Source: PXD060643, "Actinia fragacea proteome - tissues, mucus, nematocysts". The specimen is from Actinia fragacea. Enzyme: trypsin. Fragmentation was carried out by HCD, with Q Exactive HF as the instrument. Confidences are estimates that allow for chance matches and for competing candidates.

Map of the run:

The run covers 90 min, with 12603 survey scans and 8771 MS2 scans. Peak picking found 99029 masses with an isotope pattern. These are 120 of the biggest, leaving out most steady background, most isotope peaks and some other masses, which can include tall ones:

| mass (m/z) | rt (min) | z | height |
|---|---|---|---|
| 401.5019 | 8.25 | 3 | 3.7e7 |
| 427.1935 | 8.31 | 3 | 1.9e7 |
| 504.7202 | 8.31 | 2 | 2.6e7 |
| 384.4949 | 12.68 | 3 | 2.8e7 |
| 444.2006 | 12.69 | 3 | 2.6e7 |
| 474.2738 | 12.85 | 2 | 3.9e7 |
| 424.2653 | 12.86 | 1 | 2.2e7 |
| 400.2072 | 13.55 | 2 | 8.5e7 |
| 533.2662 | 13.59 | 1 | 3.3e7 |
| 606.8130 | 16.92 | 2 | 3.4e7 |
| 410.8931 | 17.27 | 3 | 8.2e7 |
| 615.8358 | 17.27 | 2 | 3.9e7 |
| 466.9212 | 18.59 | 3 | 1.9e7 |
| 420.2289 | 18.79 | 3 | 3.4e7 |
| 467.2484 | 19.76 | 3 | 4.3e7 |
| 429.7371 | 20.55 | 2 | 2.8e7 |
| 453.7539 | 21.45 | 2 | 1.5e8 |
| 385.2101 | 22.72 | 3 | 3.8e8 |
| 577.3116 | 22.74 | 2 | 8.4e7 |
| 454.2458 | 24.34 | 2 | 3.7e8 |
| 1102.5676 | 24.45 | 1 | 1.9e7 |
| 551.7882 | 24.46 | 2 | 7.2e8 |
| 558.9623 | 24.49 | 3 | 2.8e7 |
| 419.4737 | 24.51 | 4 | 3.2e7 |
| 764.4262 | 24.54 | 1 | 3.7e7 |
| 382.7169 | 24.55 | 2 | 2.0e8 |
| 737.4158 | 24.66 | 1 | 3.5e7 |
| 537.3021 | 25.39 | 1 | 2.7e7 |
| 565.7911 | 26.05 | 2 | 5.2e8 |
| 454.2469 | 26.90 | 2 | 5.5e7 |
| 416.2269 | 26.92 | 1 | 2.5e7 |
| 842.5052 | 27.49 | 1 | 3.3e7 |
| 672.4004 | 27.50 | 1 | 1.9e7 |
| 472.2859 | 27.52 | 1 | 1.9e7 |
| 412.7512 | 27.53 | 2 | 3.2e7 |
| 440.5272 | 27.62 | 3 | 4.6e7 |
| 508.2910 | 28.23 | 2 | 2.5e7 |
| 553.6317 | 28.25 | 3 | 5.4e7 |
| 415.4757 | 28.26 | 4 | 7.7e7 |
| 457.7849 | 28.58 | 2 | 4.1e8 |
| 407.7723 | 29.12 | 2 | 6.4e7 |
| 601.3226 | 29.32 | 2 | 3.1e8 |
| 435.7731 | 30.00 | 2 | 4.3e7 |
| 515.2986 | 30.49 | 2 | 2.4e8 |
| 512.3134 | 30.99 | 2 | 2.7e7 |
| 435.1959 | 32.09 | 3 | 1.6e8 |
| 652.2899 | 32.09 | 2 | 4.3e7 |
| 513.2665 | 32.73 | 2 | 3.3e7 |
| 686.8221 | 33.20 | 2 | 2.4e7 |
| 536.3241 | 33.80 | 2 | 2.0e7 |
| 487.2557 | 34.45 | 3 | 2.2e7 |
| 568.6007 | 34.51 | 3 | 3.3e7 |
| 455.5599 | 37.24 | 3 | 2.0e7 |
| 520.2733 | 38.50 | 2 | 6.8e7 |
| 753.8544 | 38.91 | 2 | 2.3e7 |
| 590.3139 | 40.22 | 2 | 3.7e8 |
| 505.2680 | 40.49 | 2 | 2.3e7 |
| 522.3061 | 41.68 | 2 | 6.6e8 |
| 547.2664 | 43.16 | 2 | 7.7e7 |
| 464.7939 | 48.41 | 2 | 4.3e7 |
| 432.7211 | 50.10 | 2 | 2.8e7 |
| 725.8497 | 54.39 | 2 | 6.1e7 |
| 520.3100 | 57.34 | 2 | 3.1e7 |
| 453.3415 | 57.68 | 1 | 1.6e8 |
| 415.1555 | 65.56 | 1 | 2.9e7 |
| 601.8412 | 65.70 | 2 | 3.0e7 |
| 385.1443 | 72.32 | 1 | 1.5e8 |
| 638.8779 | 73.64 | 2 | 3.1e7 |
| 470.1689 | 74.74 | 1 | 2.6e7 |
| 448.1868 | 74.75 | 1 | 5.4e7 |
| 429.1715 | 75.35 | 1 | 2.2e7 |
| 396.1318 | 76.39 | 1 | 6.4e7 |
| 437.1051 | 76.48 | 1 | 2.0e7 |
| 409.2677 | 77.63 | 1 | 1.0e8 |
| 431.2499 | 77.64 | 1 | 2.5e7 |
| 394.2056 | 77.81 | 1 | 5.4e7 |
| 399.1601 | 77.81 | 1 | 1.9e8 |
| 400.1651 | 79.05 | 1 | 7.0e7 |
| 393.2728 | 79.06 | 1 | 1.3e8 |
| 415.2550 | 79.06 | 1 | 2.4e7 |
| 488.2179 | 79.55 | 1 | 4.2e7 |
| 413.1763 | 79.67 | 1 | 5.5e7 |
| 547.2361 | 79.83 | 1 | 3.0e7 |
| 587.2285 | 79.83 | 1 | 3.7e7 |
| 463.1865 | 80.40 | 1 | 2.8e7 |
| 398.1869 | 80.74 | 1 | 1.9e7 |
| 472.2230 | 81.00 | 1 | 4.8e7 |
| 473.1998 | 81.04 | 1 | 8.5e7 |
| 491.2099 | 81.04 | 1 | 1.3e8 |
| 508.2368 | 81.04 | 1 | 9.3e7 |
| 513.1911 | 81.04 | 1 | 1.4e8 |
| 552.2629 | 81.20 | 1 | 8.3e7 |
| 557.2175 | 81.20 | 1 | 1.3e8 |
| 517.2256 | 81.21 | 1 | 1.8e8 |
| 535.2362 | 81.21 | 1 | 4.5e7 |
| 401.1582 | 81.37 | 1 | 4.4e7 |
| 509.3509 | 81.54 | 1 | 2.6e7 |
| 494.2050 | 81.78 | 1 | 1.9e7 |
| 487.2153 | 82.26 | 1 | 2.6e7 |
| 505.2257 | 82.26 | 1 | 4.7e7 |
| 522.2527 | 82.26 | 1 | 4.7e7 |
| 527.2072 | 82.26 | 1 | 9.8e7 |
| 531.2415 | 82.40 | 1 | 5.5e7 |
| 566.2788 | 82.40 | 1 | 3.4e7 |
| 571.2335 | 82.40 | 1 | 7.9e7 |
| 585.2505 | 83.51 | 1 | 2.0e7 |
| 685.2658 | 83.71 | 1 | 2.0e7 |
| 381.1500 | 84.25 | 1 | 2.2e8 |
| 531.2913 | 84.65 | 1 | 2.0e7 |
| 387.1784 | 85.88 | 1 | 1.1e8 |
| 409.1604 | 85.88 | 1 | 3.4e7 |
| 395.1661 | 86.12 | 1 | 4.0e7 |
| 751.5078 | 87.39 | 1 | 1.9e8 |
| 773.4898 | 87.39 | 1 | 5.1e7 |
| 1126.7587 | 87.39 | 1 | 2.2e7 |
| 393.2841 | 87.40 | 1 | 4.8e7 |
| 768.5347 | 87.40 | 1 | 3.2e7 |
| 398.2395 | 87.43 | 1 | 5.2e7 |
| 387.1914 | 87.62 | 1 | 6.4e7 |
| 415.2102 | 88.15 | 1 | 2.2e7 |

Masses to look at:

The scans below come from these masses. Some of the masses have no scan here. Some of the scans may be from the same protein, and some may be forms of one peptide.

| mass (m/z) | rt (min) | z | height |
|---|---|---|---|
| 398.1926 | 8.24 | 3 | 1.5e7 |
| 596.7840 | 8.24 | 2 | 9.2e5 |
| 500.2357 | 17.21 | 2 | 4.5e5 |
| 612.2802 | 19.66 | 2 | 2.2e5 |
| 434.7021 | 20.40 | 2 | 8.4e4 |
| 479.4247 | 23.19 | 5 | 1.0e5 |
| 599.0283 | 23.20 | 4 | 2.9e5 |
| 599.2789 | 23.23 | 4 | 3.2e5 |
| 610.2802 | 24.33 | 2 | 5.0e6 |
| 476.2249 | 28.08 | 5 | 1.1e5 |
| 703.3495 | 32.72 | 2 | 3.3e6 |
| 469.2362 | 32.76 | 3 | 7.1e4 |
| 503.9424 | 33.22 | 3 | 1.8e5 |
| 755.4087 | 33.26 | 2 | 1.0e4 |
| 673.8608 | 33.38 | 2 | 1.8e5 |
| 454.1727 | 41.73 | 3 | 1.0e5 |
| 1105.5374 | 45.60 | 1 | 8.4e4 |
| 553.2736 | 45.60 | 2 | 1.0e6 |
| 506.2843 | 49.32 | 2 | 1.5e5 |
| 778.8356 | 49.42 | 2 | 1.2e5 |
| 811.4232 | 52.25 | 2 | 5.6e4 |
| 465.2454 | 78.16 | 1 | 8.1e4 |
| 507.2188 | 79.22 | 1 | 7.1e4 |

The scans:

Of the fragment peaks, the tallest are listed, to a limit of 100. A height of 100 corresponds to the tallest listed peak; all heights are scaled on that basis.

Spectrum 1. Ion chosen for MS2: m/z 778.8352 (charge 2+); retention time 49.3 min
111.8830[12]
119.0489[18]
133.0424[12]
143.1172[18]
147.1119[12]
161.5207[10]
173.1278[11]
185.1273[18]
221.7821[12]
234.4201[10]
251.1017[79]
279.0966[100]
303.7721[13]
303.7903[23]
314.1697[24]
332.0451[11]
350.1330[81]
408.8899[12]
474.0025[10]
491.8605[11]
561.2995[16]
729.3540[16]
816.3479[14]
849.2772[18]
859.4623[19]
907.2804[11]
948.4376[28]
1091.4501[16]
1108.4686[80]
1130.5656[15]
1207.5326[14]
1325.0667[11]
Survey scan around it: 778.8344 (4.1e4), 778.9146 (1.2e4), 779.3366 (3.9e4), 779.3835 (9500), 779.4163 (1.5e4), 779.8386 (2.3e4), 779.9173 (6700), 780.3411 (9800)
Match: unidentified

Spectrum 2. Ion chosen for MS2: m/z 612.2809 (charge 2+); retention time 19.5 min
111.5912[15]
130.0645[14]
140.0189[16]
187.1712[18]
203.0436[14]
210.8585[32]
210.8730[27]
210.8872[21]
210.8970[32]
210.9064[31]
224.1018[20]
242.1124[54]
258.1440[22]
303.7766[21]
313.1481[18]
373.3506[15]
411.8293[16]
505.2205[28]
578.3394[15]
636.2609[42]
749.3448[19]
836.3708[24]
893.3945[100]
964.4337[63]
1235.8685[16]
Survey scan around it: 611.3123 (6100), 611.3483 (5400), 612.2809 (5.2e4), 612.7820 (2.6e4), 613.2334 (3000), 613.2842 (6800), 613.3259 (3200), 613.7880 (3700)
Match: ASTAGSLMNDEK
P(correct): 0.99
Protein: LOW QUALITY PROTEIN: scavenger receptor cysteine-rich domain superfamily protein-like (LOC116287676, A0A6P8H440, Actinia tenebrosa)
Peaks accounted for: y8 893.39, y9 964.43, b3-H2O 242.11, y5 636.26, y4 505.22, y7 836.37, y2-H2O 258.14, y6 749.34, b4-H2O 313.15

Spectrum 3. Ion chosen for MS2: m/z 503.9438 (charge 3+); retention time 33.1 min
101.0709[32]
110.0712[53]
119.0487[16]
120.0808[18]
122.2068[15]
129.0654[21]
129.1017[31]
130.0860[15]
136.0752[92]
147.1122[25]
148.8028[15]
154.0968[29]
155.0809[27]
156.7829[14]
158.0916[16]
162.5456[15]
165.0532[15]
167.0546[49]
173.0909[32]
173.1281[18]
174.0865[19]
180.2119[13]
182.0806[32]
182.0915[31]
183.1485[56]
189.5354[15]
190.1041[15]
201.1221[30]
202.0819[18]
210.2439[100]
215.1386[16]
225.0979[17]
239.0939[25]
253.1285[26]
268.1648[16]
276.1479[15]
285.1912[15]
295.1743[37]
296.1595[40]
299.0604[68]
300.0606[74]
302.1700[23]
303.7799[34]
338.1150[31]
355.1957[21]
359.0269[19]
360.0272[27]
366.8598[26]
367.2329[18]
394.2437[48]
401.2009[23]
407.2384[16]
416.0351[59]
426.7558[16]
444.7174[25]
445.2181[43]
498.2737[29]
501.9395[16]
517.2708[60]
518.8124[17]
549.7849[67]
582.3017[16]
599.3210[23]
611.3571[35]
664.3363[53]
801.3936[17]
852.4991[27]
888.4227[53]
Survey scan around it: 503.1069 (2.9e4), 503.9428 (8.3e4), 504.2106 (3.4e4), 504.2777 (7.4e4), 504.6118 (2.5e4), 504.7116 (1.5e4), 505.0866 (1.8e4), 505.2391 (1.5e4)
Match: QALVPISHFGGGQAK
P(correct): 0.99
Protein: LOW QUALITY PROTEIN: scavenger receptor cysteine-rich domain superfamily protein-like (LOC116287676, A0A6P8H440, Actinia tenebrosa)
Peaks accounted for: y11^2+ 549.78, y6 517.27, y9 888.42, imm(H) 110.07, y7 664.34, b4-H2O 394.24, b3-NH3 296.16, b3-H2O 295.17, a1 101.07, y1-H2O 129.10, b2-H2O 182.09, y2-NH3 201.12, y9^2+ 444.72, y1 147.11, y8^2+ 401.20, y12^2+ 599.32, imm(F) 120.08, y8 801.39, int. PISHF 582.30, a3 285.19, y1-NH3 130.09

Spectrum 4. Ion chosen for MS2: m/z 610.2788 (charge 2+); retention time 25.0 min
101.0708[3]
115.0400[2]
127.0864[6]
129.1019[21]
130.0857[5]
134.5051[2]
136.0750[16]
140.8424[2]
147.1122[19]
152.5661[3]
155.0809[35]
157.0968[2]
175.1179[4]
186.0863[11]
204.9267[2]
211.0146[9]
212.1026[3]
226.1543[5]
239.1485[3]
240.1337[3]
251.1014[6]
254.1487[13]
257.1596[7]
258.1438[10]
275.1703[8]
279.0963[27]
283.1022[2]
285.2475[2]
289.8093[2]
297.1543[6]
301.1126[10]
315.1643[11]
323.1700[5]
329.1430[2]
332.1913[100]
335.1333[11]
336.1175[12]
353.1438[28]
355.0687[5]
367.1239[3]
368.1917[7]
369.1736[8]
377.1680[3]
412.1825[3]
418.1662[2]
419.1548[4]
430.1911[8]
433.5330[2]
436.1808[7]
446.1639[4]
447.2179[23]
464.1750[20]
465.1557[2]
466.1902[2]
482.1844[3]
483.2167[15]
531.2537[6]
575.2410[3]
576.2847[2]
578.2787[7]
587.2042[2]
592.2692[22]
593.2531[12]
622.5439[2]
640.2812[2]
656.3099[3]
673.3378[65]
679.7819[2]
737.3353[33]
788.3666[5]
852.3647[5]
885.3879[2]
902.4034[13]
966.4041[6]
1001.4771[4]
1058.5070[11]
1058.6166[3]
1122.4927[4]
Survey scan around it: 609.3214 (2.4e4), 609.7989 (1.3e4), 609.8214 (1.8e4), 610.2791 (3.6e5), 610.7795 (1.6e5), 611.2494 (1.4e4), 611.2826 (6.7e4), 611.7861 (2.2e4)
Match: PGVNDPNFGM[Oxidation]R
P(correct): 0.98
Protein: LOW QUALITY PROTEIN: scavenger receptor cysteine-rich domain superfamily protein-like (LOC116287676, A0A6P8H440, Actinia tenebrosa)
Peaks accounted for: y6-CH4SO 673.34, b2 155.08, y6 737.34, b5 483.22, b3 254.15, y8-CH4SO 902.40, y6^2+ 369.17, precursor-CH4SO^2+ 578.28, b4 368.19, a2 127.09, y8 966.40, y7 852.36, a3 226.15, y7-CH4SO 788.37, y10 1122.49, y9-CH4SO 1001.48, y1 175.12, y5-CH4SO 576.28, b5-NH3 466.19, y5 640.28

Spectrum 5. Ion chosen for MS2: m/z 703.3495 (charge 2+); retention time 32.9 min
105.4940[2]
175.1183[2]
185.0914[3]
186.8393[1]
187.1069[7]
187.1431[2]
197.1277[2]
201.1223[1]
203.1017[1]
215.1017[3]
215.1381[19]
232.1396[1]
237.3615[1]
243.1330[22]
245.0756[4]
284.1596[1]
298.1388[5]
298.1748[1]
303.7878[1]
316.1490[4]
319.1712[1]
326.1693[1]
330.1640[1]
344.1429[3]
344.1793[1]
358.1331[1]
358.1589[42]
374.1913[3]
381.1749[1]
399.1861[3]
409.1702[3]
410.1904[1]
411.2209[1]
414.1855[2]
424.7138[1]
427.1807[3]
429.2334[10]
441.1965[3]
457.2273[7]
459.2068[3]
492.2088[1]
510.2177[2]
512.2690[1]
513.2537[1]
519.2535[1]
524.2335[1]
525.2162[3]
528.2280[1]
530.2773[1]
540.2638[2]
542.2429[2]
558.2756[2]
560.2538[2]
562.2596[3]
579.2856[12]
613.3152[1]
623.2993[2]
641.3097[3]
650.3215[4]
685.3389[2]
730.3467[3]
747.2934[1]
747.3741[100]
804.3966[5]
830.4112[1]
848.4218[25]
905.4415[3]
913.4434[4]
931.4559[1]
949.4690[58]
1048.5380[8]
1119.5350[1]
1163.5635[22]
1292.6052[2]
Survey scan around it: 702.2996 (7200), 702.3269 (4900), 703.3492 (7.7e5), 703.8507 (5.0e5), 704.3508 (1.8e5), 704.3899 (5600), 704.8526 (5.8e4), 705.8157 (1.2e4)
Match: LEDVTTPAPYSGR
P(correct): 0.99
Protein: LOW QUALITY PROTEIN: scavenger receptor cysteine-rich domain superfamily protein-like (LOC116287676, A0A6P8H440, Actinia tenebrosa)
Peaks accounted for: y7 747.37, y9 949.47, b3 358.16, y8 848.42, y11 1163.56, b2 243.13, a2 215.14, y5 579.29, a4 429.23, y10 1048.54, int. DV-CO 187.11, b4 457.23, int. DVT-H2O 298.14, int. ED 245.08, int. DVT 316.15, y6 650.32, int. EDV 344.14, b6-H2O 641.31, y7-NH3 730.35, y7^2+ 374.19, y5-NH3 562.26, int. TT-H2O 185.09, int. DV 215.10, b5 558.28, y1 175.12, b5-H2O 540.26, y12 1292.61, y3 319.17, y8-H2O 830.41, int. VT 201.12, y9-H2O 931.46, int. TT 203.10, a5 530.28, a3 330.16, y8^2+ 424.71, y2 232.14

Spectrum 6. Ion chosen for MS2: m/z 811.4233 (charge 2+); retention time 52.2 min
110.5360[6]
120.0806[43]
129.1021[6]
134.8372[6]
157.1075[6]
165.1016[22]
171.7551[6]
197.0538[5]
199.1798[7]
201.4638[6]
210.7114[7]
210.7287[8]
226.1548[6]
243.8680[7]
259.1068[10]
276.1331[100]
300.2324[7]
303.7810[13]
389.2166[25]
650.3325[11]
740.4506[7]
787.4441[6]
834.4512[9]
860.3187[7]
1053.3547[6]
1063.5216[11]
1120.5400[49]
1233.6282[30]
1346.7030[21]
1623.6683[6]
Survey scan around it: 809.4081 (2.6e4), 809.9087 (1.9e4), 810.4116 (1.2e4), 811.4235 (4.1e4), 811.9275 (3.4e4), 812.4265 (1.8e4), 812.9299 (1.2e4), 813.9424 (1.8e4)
Match: FQIIGNDAITDSTVK
P(correct): 0.45
Other possibilities: FQILGNDAITDSTVK [0.45]
The sequence fits with Ile and with Leu.
Protein: LOW QUALITY PROTEIN: scavenger receptor cysteine-rich domain superfamily protein-like (LOC116287676, A0A6P8H440, Actinia tenebrosa)
Peaks accounted for, taking the likeliest candidate: b2 276.13, y11 1120.54, imm(F) 120.08, y12 1233.63, b3 389.22, y13 1346.70, y6 650.33, y10 1063.52, b2-NH3 259.11, y8 834.45, y1-H2O 129.10

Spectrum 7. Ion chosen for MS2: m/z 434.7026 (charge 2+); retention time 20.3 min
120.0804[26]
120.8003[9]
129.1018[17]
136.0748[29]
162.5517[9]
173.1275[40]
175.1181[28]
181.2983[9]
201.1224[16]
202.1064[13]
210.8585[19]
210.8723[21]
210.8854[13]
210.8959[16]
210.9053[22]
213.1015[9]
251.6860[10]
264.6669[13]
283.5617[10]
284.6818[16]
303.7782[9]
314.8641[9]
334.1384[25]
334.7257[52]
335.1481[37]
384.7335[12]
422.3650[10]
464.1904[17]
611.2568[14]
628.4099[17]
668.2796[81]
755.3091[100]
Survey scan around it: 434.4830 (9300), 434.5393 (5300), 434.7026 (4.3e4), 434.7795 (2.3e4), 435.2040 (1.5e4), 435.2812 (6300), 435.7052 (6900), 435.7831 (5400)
Match: LSGFEC[Carbamidomethyl]R
P(correct): 0.98
Protein: LOW QUALITY PROTEIN: scavenger receptor cysteine-rich domain superfamily protein-like (LOC116287676, A0A6P8H440, Actinia tenebrosa)
Peaks accounted for: y6 755.31, y5 668.28, a2 173.13, y2 335.15, y1 175.12, imm(F) 120.08, int. GFE 334.14, y3 464.19, b2 201.12, y4 611.26

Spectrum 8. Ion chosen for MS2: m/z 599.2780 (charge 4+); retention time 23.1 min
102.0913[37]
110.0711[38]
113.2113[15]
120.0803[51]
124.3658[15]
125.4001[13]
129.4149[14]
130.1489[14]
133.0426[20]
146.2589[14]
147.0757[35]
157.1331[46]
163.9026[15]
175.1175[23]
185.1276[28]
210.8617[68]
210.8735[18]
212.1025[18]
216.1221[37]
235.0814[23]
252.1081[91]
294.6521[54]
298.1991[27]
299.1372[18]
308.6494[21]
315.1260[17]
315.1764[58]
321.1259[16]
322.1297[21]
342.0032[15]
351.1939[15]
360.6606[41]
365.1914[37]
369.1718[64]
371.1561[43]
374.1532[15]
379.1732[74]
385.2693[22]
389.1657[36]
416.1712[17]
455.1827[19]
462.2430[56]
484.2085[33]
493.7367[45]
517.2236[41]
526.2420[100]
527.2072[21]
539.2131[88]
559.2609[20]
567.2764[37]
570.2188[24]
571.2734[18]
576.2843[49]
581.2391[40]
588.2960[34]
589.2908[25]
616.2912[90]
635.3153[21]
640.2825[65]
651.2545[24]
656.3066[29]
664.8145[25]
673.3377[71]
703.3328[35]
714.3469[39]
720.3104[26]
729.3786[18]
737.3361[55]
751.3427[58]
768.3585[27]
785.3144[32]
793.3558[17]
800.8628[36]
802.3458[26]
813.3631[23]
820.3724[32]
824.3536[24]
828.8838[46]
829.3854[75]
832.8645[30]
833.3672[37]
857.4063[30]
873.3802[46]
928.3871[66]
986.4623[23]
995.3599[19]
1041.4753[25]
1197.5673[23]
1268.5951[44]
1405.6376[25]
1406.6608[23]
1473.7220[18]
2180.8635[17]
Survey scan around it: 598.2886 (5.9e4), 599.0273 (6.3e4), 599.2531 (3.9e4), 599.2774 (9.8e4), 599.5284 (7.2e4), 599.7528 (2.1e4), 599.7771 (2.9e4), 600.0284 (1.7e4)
Match: NHHAGVIC[Carbamidomethyl]ERPGVNDPNFGM[Oxidation]R at M+1
P(correct): 0.98
Protein: LOW QUALITY PROTEIN: scavenger receptor cysteine-rich domain superfamily protein-like (LOC116287676, A0A6P8H440, Actinia tenebrosa)
Peaks accounted for: y4 526.24, b2 252.11, b6 616.29, b15^2+ iso1 829.39, y3 379.17, y6-CH4SO 673.34, y5 640.28, y6^2+ 369.17, y3-CH4SO 315.18, y4-CH4SO 462.24, y6 737.34, imm(F) 120.08, y5-CH4SO 576.28, b15^2+ 828.88, b3-H2O 371.16, b5 517.22, y6-NH3^2+ 360.66, b13^2+ 714.35, imm(H) 110.07, y14^2+ iso1 833.37, b7^2+ 365.19, b3 389.17, y14-CH4SO^2+ 800.86, a6 588.30, b15-NH3^2+ 820.37, y14^2+ 832.86, b12-NH3^2+ 656.31, y6-NH3 720.31, b12^2+ 664.81, y14-NH3^2+ 824.35, b2-NH3 235.08, y1 175.12, b6^2+ 308.65, imm(C(cam)) 133.04, int. IC[Carbamidomethyl]ER 559.26, b7 729.38

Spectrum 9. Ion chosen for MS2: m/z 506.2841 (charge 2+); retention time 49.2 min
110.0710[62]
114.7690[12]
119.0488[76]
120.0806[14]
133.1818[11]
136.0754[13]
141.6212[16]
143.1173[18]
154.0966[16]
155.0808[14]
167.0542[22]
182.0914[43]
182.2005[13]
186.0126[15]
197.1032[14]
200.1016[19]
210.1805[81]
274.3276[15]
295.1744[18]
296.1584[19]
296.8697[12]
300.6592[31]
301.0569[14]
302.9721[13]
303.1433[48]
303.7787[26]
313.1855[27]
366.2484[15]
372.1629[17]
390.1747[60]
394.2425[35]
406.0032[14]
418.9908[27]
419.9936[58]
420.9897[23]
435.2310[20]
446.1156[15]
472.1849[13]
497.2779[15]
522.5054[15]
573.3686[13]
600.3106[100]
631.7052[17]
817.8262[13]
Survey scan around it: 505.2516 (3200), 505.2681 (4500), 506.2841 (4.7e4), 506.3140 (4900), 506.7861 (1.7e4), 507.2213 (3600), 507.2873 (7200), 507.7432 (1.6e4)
Against scan 3, this peptide measures about 498.26 Da lighter. Moved by the same mass, divided by the ion's charge: that scan's y8 to 303.14 (y2 here), y9 to 390.17 (y3 here), y11^2+ to 300.66 (y5^2+ here).
Match: QALVPISHF
P(correct): 0.99
Protein: LOW QUALITY PROTEIN: scavenger receptor cysteine-rich domain superfamily protein-like (LOC116287676, A0A6P8H440, Actinia tenebrosa)
Peaks accounted for: y5 600.31, imm(H) 110.07, y3 390.17, y2 303.14, b2-H2O 182.09, b4-H2O 394.24, y5^2+ 300.66, b3 313.19, int. PISH 435.23, b3-NH3 296.16, b2 200.10, b3-H2O 295.17, y3-H2O 372.16, precursor-H2O^2+ 497.28, imm(F) 120.08

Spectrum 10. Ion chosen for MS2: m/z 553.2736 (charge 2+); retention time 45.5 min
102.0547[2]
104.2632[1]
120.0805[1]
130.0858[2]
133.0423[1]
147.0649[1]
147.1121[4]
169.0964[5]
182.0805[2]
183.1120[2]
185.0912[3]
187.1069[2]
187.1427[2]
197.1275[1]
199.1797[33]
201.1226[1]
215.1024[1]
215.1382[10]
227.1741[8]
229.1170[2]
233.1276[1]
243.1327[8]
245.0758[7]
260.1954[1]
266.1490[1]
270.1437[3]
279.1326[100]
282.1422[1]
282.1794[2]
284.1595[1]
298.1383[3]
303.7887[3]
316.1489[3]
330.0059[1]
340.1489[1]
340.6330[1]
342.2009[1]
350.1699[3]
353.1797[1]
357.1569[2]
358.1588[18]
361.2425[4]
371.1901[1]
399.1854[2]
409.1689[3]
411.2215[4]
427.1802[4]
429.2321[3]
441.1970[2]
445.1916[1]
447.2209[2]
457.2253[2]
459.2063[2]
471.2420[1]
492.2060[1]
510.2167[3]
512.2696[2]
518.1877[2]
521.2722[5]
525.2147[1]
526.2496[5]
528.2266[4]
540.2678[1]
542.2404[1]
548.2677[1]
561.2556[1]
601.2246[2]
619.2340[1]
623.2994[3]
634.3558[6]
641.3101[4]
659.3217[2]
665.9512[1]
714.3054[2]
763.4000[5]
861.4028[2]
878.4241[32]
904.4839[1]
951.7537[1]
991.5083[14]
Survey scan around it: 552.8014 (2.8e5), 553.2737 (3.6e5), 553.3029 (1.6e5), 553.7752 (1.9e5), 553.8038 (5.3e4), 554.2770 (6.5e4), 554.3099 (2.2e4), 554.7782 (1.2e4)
Compared with scan 5, the neutral mass is about 300.15 Da lighter. Shared peaks include scan 5's b2, b3 and b4. Moved by the same mass: scan 5's y5 to 279.13 (y2 here), y6 to 350.17 (y3 here), y7 to 447.22 (y4 here), y8 to 548.27 (y5 here).
Match: LEDVTTPAPY
P(correct): 0.99
Protein: LOW QUALITY PROTEIN: scavenger receptor cysteine-rich domain superfamily protein-like (LOC116287676, A0A6P8H440, Actinia tenebrosa)
Peaks accounted for: y2 279.13, b3 358.16, a2 215.14, b2 243.13, int. ED 245.08, int. PA 169.10, b6-H2O 641.31, a4 429.23, int. DVT-H2O 298.14, int. TPA 270.14, y3 350.17, int. DVT 316.15, y1 182.08, int. DV-CO 187.11, b4 457.23, y4 447.22, b6 659.32, int. VT-H2O 183.11, imm(E) 102.05, int. EDVT 445.19, int. VT 201.12, y5 548.27, b3-H2O 340.15, int. PAP 266.15, int. TTPA 371.19, b5-H2O 540.27, int. DV 215.10

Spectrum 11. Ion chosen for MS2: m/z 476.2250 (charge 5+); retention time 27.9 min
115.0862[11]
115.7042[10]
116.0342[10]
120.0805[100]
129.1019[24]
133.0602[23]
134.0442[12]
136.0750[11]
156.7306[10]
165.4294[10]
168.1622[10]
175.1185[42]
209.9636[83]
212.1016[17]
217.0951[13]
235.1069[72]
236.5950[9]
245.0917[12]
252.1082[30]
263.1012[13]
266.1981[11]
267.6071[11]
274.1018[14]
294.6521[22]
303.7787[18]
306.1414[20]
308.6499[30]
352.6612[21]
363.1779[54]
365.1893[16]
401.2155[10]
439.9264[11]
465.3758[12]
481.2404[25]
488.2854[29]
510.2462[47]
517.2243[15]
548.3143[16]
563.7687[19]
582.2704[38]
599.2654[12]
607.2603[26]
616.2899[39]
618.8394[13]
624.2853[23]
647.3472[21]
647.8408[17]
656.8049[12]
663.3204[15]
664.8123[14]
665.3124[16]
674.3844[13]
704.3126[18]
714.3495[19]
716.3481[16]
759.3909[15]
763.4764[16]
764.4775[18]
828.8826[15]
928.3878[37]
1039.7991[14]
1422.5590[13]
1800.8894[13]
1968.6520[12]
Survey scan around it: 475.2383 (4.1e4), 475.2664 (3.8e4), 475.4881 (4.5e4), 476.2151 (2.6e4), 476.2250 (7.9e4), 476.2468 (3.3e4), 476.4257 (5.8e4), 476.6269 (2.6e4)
Match: NHHAGVIC[Carbamidomethyl]ERPGVNDPNFGMR
P(correct): 0.99
Protein: LOW QUALITY PROTEIN: scavenger receptor cysteine-rich domain superfamily protein-like (LOC116287676, A0A6P8H440, Actinia tenebrosa)
Peaks accounted for: imm(F) 120.08, y3 363.18, y4 510.25, y1 175.12, b6 616.29, b2 252.11, b6^2+ 308.65, y5-NH3 607.26, y5 624.29, y6-NH3^2+ 352.66, b13^2+ 714.35, y6-NH3 704.31, b7^2+ 365.19, b12^2+ iso1 665.31, b5 517.22, b15^2+ 828.88, b12^2+ 664.81, b6-NH3 599.27

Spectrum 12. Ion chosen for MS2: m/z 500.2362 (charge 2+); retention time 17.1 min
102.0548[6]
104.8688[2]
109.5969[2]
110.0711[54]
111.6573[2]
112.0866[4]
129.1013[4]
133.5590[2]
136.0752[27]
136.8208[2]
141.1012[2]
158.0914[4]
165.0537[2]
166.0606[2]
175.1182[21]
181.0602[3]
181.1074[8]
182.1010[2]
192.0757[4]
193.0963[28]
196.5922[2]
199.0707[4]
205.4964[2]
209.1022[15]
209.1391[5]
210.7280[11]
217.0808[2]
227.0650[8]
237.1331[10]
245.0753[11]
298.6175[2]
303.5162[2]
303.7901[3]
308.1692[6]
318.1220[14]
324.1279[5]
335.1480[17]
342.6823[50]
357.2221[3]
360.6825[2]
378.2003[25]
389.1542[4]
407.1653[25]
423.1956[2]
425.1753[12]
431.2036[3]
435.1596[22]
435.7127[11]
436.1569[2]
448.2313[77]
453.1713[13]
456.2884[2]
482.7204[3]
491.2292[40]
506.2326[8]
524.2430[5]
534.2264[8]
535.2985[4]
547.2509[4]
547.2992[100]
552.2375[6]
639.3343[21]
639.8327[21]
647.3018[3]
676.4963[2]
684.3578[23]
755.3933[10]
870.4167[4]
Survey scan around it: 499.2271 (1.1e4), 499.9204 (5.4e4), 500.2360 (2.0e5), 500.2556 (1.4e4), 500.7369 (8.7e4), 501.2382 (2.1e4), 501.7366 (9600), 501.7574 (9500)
Match: EDAHVIC[Carbamidomethyl]R
P(correct): 0.99
Protein: LOW QUALITY PROTEIN: scavenger receptor cysteine-rich domain superfamily protein-like (LOC116287676, A0A6P8H440, Actinia tenebrosa)
Peaks accounted for: y4 547.30, y3 448.23, imm(H) 110.07, y5^2+ 342.68, precursor-H2O^2+ 491.23, y6^2+ 378.20, y5 684.36, b4-H2O 435.16, y1 175.12, y2 335.15, int. AH 209.10, y2-NH3 318.12, b4 453.17, a4 425.18, y7^2+ 435.71, b2 245.08, y6 755.39, int. HV 237.13, int. AH-CO 181.11, b5-H2O 534.23, b2-H2O 227.07, int. AHV 308.17, b5 552.24, a1 102.05, int. DAH 324.13, a5 524.24, int. HV-CO 209.14, y7 870.42, imm(R-NH3) 112.09, y1-NH3 158.09, y3-NH3 431.20, a2 217.08, int. DAHV 423.20

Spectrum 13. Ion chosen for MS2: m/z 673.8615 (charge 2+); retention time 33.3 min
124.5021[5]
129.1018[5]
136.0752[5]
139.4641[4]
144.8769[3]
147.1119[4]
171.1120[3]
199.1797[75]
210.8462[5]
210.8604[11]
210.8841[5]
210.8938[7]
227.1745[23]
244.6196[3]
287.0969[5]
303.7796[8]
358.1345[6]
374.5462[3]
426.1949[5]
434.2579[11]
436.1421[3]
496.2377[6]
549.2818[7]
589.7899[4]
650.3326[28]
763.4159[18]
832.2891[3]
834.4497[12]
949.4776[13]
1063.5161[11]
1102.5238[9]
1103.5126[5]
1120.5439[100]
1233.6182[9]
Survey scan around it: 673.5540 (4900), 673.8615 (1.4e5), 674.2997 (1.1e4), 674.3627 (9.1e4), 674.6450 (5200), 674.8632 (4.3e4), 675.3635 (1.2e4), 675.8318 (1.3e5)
Match: IIGNDAITDSTVK
P(correct): 0.50
Other possibilities: ILGNDAITDSTVK [0.50]
The sequence fits with Ile and with Leu.
Protein: LOW QUALITY PROTEIN: scavenger receptor cysteine-rich domain superfamily protein-like (LOC116287676, A0A6P8H440, Actinia tenebrosa)
Peaks accounted for, taking the likeliest candidate: y11 1120.54, a2 199.18, y6 650.33, b2 227.17, y7 763.42, y9 949.48, y8 834.45, y4 434.26, y10 1063.52, y11-H2O 1102.52, y12 1233.62, y5 549.28, int. GNDA 358.13, b5-NH3 496.24, int. GND 287.10, y11-NH3 1103.51, y1-H2O 129.10, y1 147.11, int. IG 171.11

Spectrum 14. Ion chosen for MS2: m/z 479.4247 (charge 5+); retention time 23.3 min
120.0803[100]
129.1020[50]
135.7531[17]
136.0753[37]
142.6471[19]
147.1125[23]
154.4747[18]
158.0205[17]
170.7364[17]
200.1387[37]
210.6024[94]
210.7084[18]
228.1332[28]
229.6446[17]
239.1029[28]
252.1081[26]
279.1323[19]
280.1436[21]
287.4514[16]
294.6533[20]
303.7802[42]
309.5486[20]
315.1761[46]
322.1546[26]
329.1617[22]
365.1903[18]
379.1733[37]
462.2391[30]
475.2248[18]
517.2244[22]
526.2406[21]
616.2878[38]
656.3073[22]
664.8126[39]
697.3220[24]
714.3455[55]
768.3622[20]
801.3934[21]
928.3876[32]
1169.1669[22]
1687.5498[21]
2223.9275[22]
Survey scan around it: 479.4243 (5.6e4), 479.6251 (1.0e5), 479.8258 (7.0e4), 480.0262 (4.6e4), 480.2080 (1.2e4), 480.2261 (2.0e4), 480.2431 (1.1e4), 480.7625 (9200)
Compared with scan 11, this peptide measures about 16.00 Da heavier. The peaks in common include that scan's b2, b5, b6, b7^2+, b12^2+ and b13^2+. Moved by the same mass: that scan's y3 to 379.17, y4 to 526.24.
Match: NHHAGVIC[Carbamidomethyl]ERPGVNDPNFGM[Oxidation]R
P(correct): 0.90
Protein: LOW QUALITY PROTEIN: scavenger receptor cysteine-rich domain superfamily protein-like (LOC116287676, A0A6P8H440, Actinia tenebrosa)
Peaks accounted for: imm(F) 120.08, b13^2+ 714.35, y3-CH4SO 315.18, b12^2+ 664.81, b6 616.29, y3 379.17, y4-CH4SO 462.24, int. AGV 228.13, b2 252.11, y2 322.15, b5 517.22, b12-NH3^2+ 656.31, y4 526.24, b7^2+ 365.19

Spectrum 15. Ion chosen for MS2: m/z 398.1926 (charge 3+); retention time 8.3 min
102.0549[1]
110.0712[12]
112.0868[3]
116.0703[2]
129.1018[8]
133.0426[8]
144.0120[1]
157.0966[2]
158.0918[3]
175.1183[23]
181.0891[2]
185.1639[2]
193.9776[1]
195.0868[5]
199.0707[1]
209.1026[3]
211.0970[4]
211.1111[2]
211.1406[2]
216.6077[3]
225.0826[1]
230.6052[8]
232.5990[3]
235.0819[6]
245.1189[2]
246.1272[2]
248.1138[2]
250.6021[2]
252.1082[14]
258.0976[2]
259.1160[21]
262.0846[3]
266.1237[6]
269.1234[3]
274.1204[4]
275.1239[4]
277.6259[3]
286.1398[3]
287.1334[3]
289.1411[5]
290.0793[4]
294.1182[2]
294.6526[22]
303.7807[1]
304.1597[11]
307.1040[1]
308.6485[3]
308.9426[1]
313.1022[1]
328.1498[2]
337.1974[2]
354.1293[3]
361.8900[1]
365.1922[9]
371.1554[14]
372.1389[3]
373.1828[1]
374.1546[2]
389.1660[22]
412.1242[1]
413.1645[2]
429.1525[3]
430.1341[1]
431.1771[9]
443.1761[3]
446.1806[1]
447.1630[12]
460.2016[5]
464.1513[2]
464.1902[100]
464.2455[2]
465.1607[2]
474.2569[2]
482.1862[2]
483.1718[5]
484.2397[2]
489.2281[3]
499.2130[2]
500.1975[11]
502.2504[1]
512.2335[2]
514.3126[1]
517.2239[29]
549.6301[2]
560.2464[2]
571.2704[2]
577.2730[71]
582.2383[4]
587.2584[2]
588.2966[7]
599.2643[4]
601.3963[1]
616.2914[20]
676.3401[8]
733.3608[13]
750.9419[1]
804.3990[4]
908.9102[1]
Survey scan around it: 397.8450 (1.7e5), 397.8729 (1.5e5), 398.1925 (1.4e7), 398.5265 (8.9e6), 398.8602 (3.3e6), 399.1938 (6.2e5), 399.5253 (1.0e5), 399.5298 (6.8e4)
Against scan 11, this peptide measures about 1184.53 Da lighter. Shared peaks include that scan's b2, b5, b6, b6^2+, b7^2+ and y1.
Match: NHHAGVIC[Carbamidomethyl]ER
P(correct): 0.99
Protein: LOW QUALITY PROTEIN: scavenger receptor cysteine-rich domain superfamily protein-like (LOC116287676, A0A6P8H440, Actinia tenebrosa)
Peaks accounted for: y3 464.19, y4 577.27, b5 517.22, y1 175.12, b3 389.17, b5^2+ 259.12, b6 616.29, b2 252.11, b3-H2O 371.16, y6 733.36, y3-NH3 447.16, imm(H) 110.07, y2 304.16, b5-NH3 500.20, b7^2+ 365.19, y5 676.34, imm(C(cam)) 133.04, int. GV-CO 129.10, b4^2+ 230.61, a6 588.30, int. HAG 266.12, b2-NH3 235.08, b4 460.20, b3^2+ 195.09, y4^2+ 289.14, int. HH 275.12, int. C[Carbamidomethyl]E 290.08, y7 804.40, int. IC[Carbamidomethyl] 274.12, b6-NH3 599.26, int. HA 209.10, b6^2+ 308.65, y3^2+ 232.60, y1-NH3 158.09, a5 489.23, b4-NH3 443.18, imm(R-NH3) 112.09, y2-NH3 287.13, b3-NH3 372.14, int. C[Carbamidomethyl]E-CO 262.08, y4-NH3 560.25, b5-NH3^2+ 250.60, b5-H2O 499.21, int. IC[Carbamidomethyl]-CO 246.13, int. GV 157.10, y3-H2O 446.18, imm(E) 102.05

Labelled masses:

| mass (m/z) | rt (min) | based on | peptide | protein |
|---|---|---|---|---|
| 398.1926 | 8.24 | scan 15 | NHHAGVIC[Carbamidomethyl]ER | LOW QUALITY PROTEIN: scavenger receptor cysteine-rich domain superfamily protein-like (A0A6P8H440) |
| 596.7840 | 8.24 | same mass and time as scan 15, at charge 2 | NHHAGVIC[Carbamidomethyl]ER | LOW QUALITY PROTEIN: scavenger receptor cysteine-rich domain superfamily protein-like (A0A6P8H440) |
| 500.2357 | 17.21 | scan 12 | EDAHVIC[Carbamidomethyl]R | LOW QUALITY PROTEIN: scavenger receptor cysteine-rich domain superfamily protein-like (A0A6P8H440) |
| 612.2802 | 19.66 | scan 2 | ASTAGSLMNDEK | LOW QUALITY PROTEIN: scavenger receptor cysteine-rich domain superfamily protein-like (A0A6P8H440) |
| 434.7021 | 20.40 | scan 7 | LSGFEC[Carbamidomethyl]R | LOW QUALITY PROTEIN: scavenger receptor cysteine-rich domain superfamily protein-like (A0A6P8H440) |
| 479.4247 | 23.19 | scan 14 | NHHAGVIC[Carbamidomethyl]ERPGVNDPNFGM[Oxidation]R | LOW QUALITY PROTEIN: scavenger receptor cysteine-rich domain superfamily protein-like (A0A6P8H440) |
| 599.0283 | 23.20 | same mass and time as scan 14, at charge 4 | NHHAGVIC[Carbamidomethyl]ERPGVNDPNFGM[Oxidation]R | LOW QUALITY PROTEIN: scavenger receptor cysteine-rich domain superfamily protein-like (A0A6P8H440) |
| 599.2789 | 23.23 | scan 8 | NHHAGVIC[Carbamidomethyl]ERPGVNDPNFGM[Oxidation]R at M+1 | LOW QUALITY PROTEIN: scavenger receptor cysteine-rich domain superfamily protein-like (A0A6P8H440) |
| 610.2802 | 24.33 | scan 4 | PGVNDPNFGM[Oxidation]R | LOW QUALITY PROTEIN: scavenger receptor cysteine-rich domain superfamily protein-like (A0A6P8H440) |
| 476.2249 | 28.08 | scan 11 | NHHAGVIC[Carbamidomethyl]ERPGVNDPNFGMR | LOW QUALITY PROTEIN: scavenger receptor cysteine-rich domain superfamily protein-like (A0A6P8H440) |
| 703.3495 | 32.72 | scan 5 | LEDVTTPAPYSGR | LOW QUALITY PROTEIN: scavenger receptor cysteine-rich domain superfamily protein-like (A0A6P8H440) |
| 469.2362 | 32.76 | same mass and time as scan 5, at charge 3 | LEDVTTPAPYSGR | LOW QUALITY PROTEIN: scavenger receptor cysteine-rich domain superfamily protein-like (A0A6P8H440) |
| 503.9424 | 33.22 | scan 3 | QALVPISHFGGGQAK | LOW QUALITY PROTEIN: scavenger receptor cysteine-rich domain superfamily protein-like (A0A6P8H440) |
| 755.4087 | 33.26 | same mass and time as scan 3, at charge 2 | QALVPISHFGGGQAK | LOW QUALITY PROTEIN: scavenger receptor cysteine-rich domain superfamily protein-like (A0A6P8H440) |
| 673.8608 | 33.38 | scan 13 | IIGNDAITDSTVK (I or L uncertain) | LOW QUALITY PROTEIN: scavenger receptor cysteine-rich domain superfamily protein-like (A0A6P8H440) |
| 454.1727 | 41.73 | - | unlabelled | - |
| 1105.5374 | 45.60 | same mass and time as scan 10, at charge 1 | LEDVTTPAPY | LOW QUALITY PROTEIN: scavenger receptor cysteine-rich domain superfamily protein-like (A0A6P8H440) |
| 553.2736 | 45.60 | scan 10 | LEDVTTPAPY | LOW QUALITY PROTEIN: scavenger receptor cysteine-rich domain superfamily protein-like (A0A6P8H440) |
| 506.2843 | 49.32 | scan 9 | QALVPISHF | LOW QUALITY PROTEIN: scavenger receptor cysteine-rich domain superfamily protein-like (A0A6P8H440) |
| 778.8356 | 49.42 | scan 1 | unlabelled | - |
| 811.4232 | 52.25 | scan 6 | FQIIGNDAITDSTVK (I or L uncertain) | LOW QUALITY PROTEIN: scavenger receptor cysteine-rich domain superfamily protein-like (A0A6P8H440) |
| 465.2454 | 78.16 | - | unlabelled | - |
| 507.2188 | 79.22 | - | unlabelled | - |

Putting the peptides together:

- Scans 2, 3, 4, 5, 6, 7, 8, 9, 10, 11, 12, 13, 14 and 15: 12 peptides of LOW QUALITY PROTEIN: scavenger receptor cysteine-rich domain superfamily protein-like (LOC116287676, A0A6P8H440, Actinia tenebrosa). These scans cover residues 508-520, 540-547, 773-787, 818-838, 883-894, 1038-1044 and 1182-1196 of its 1449 residues.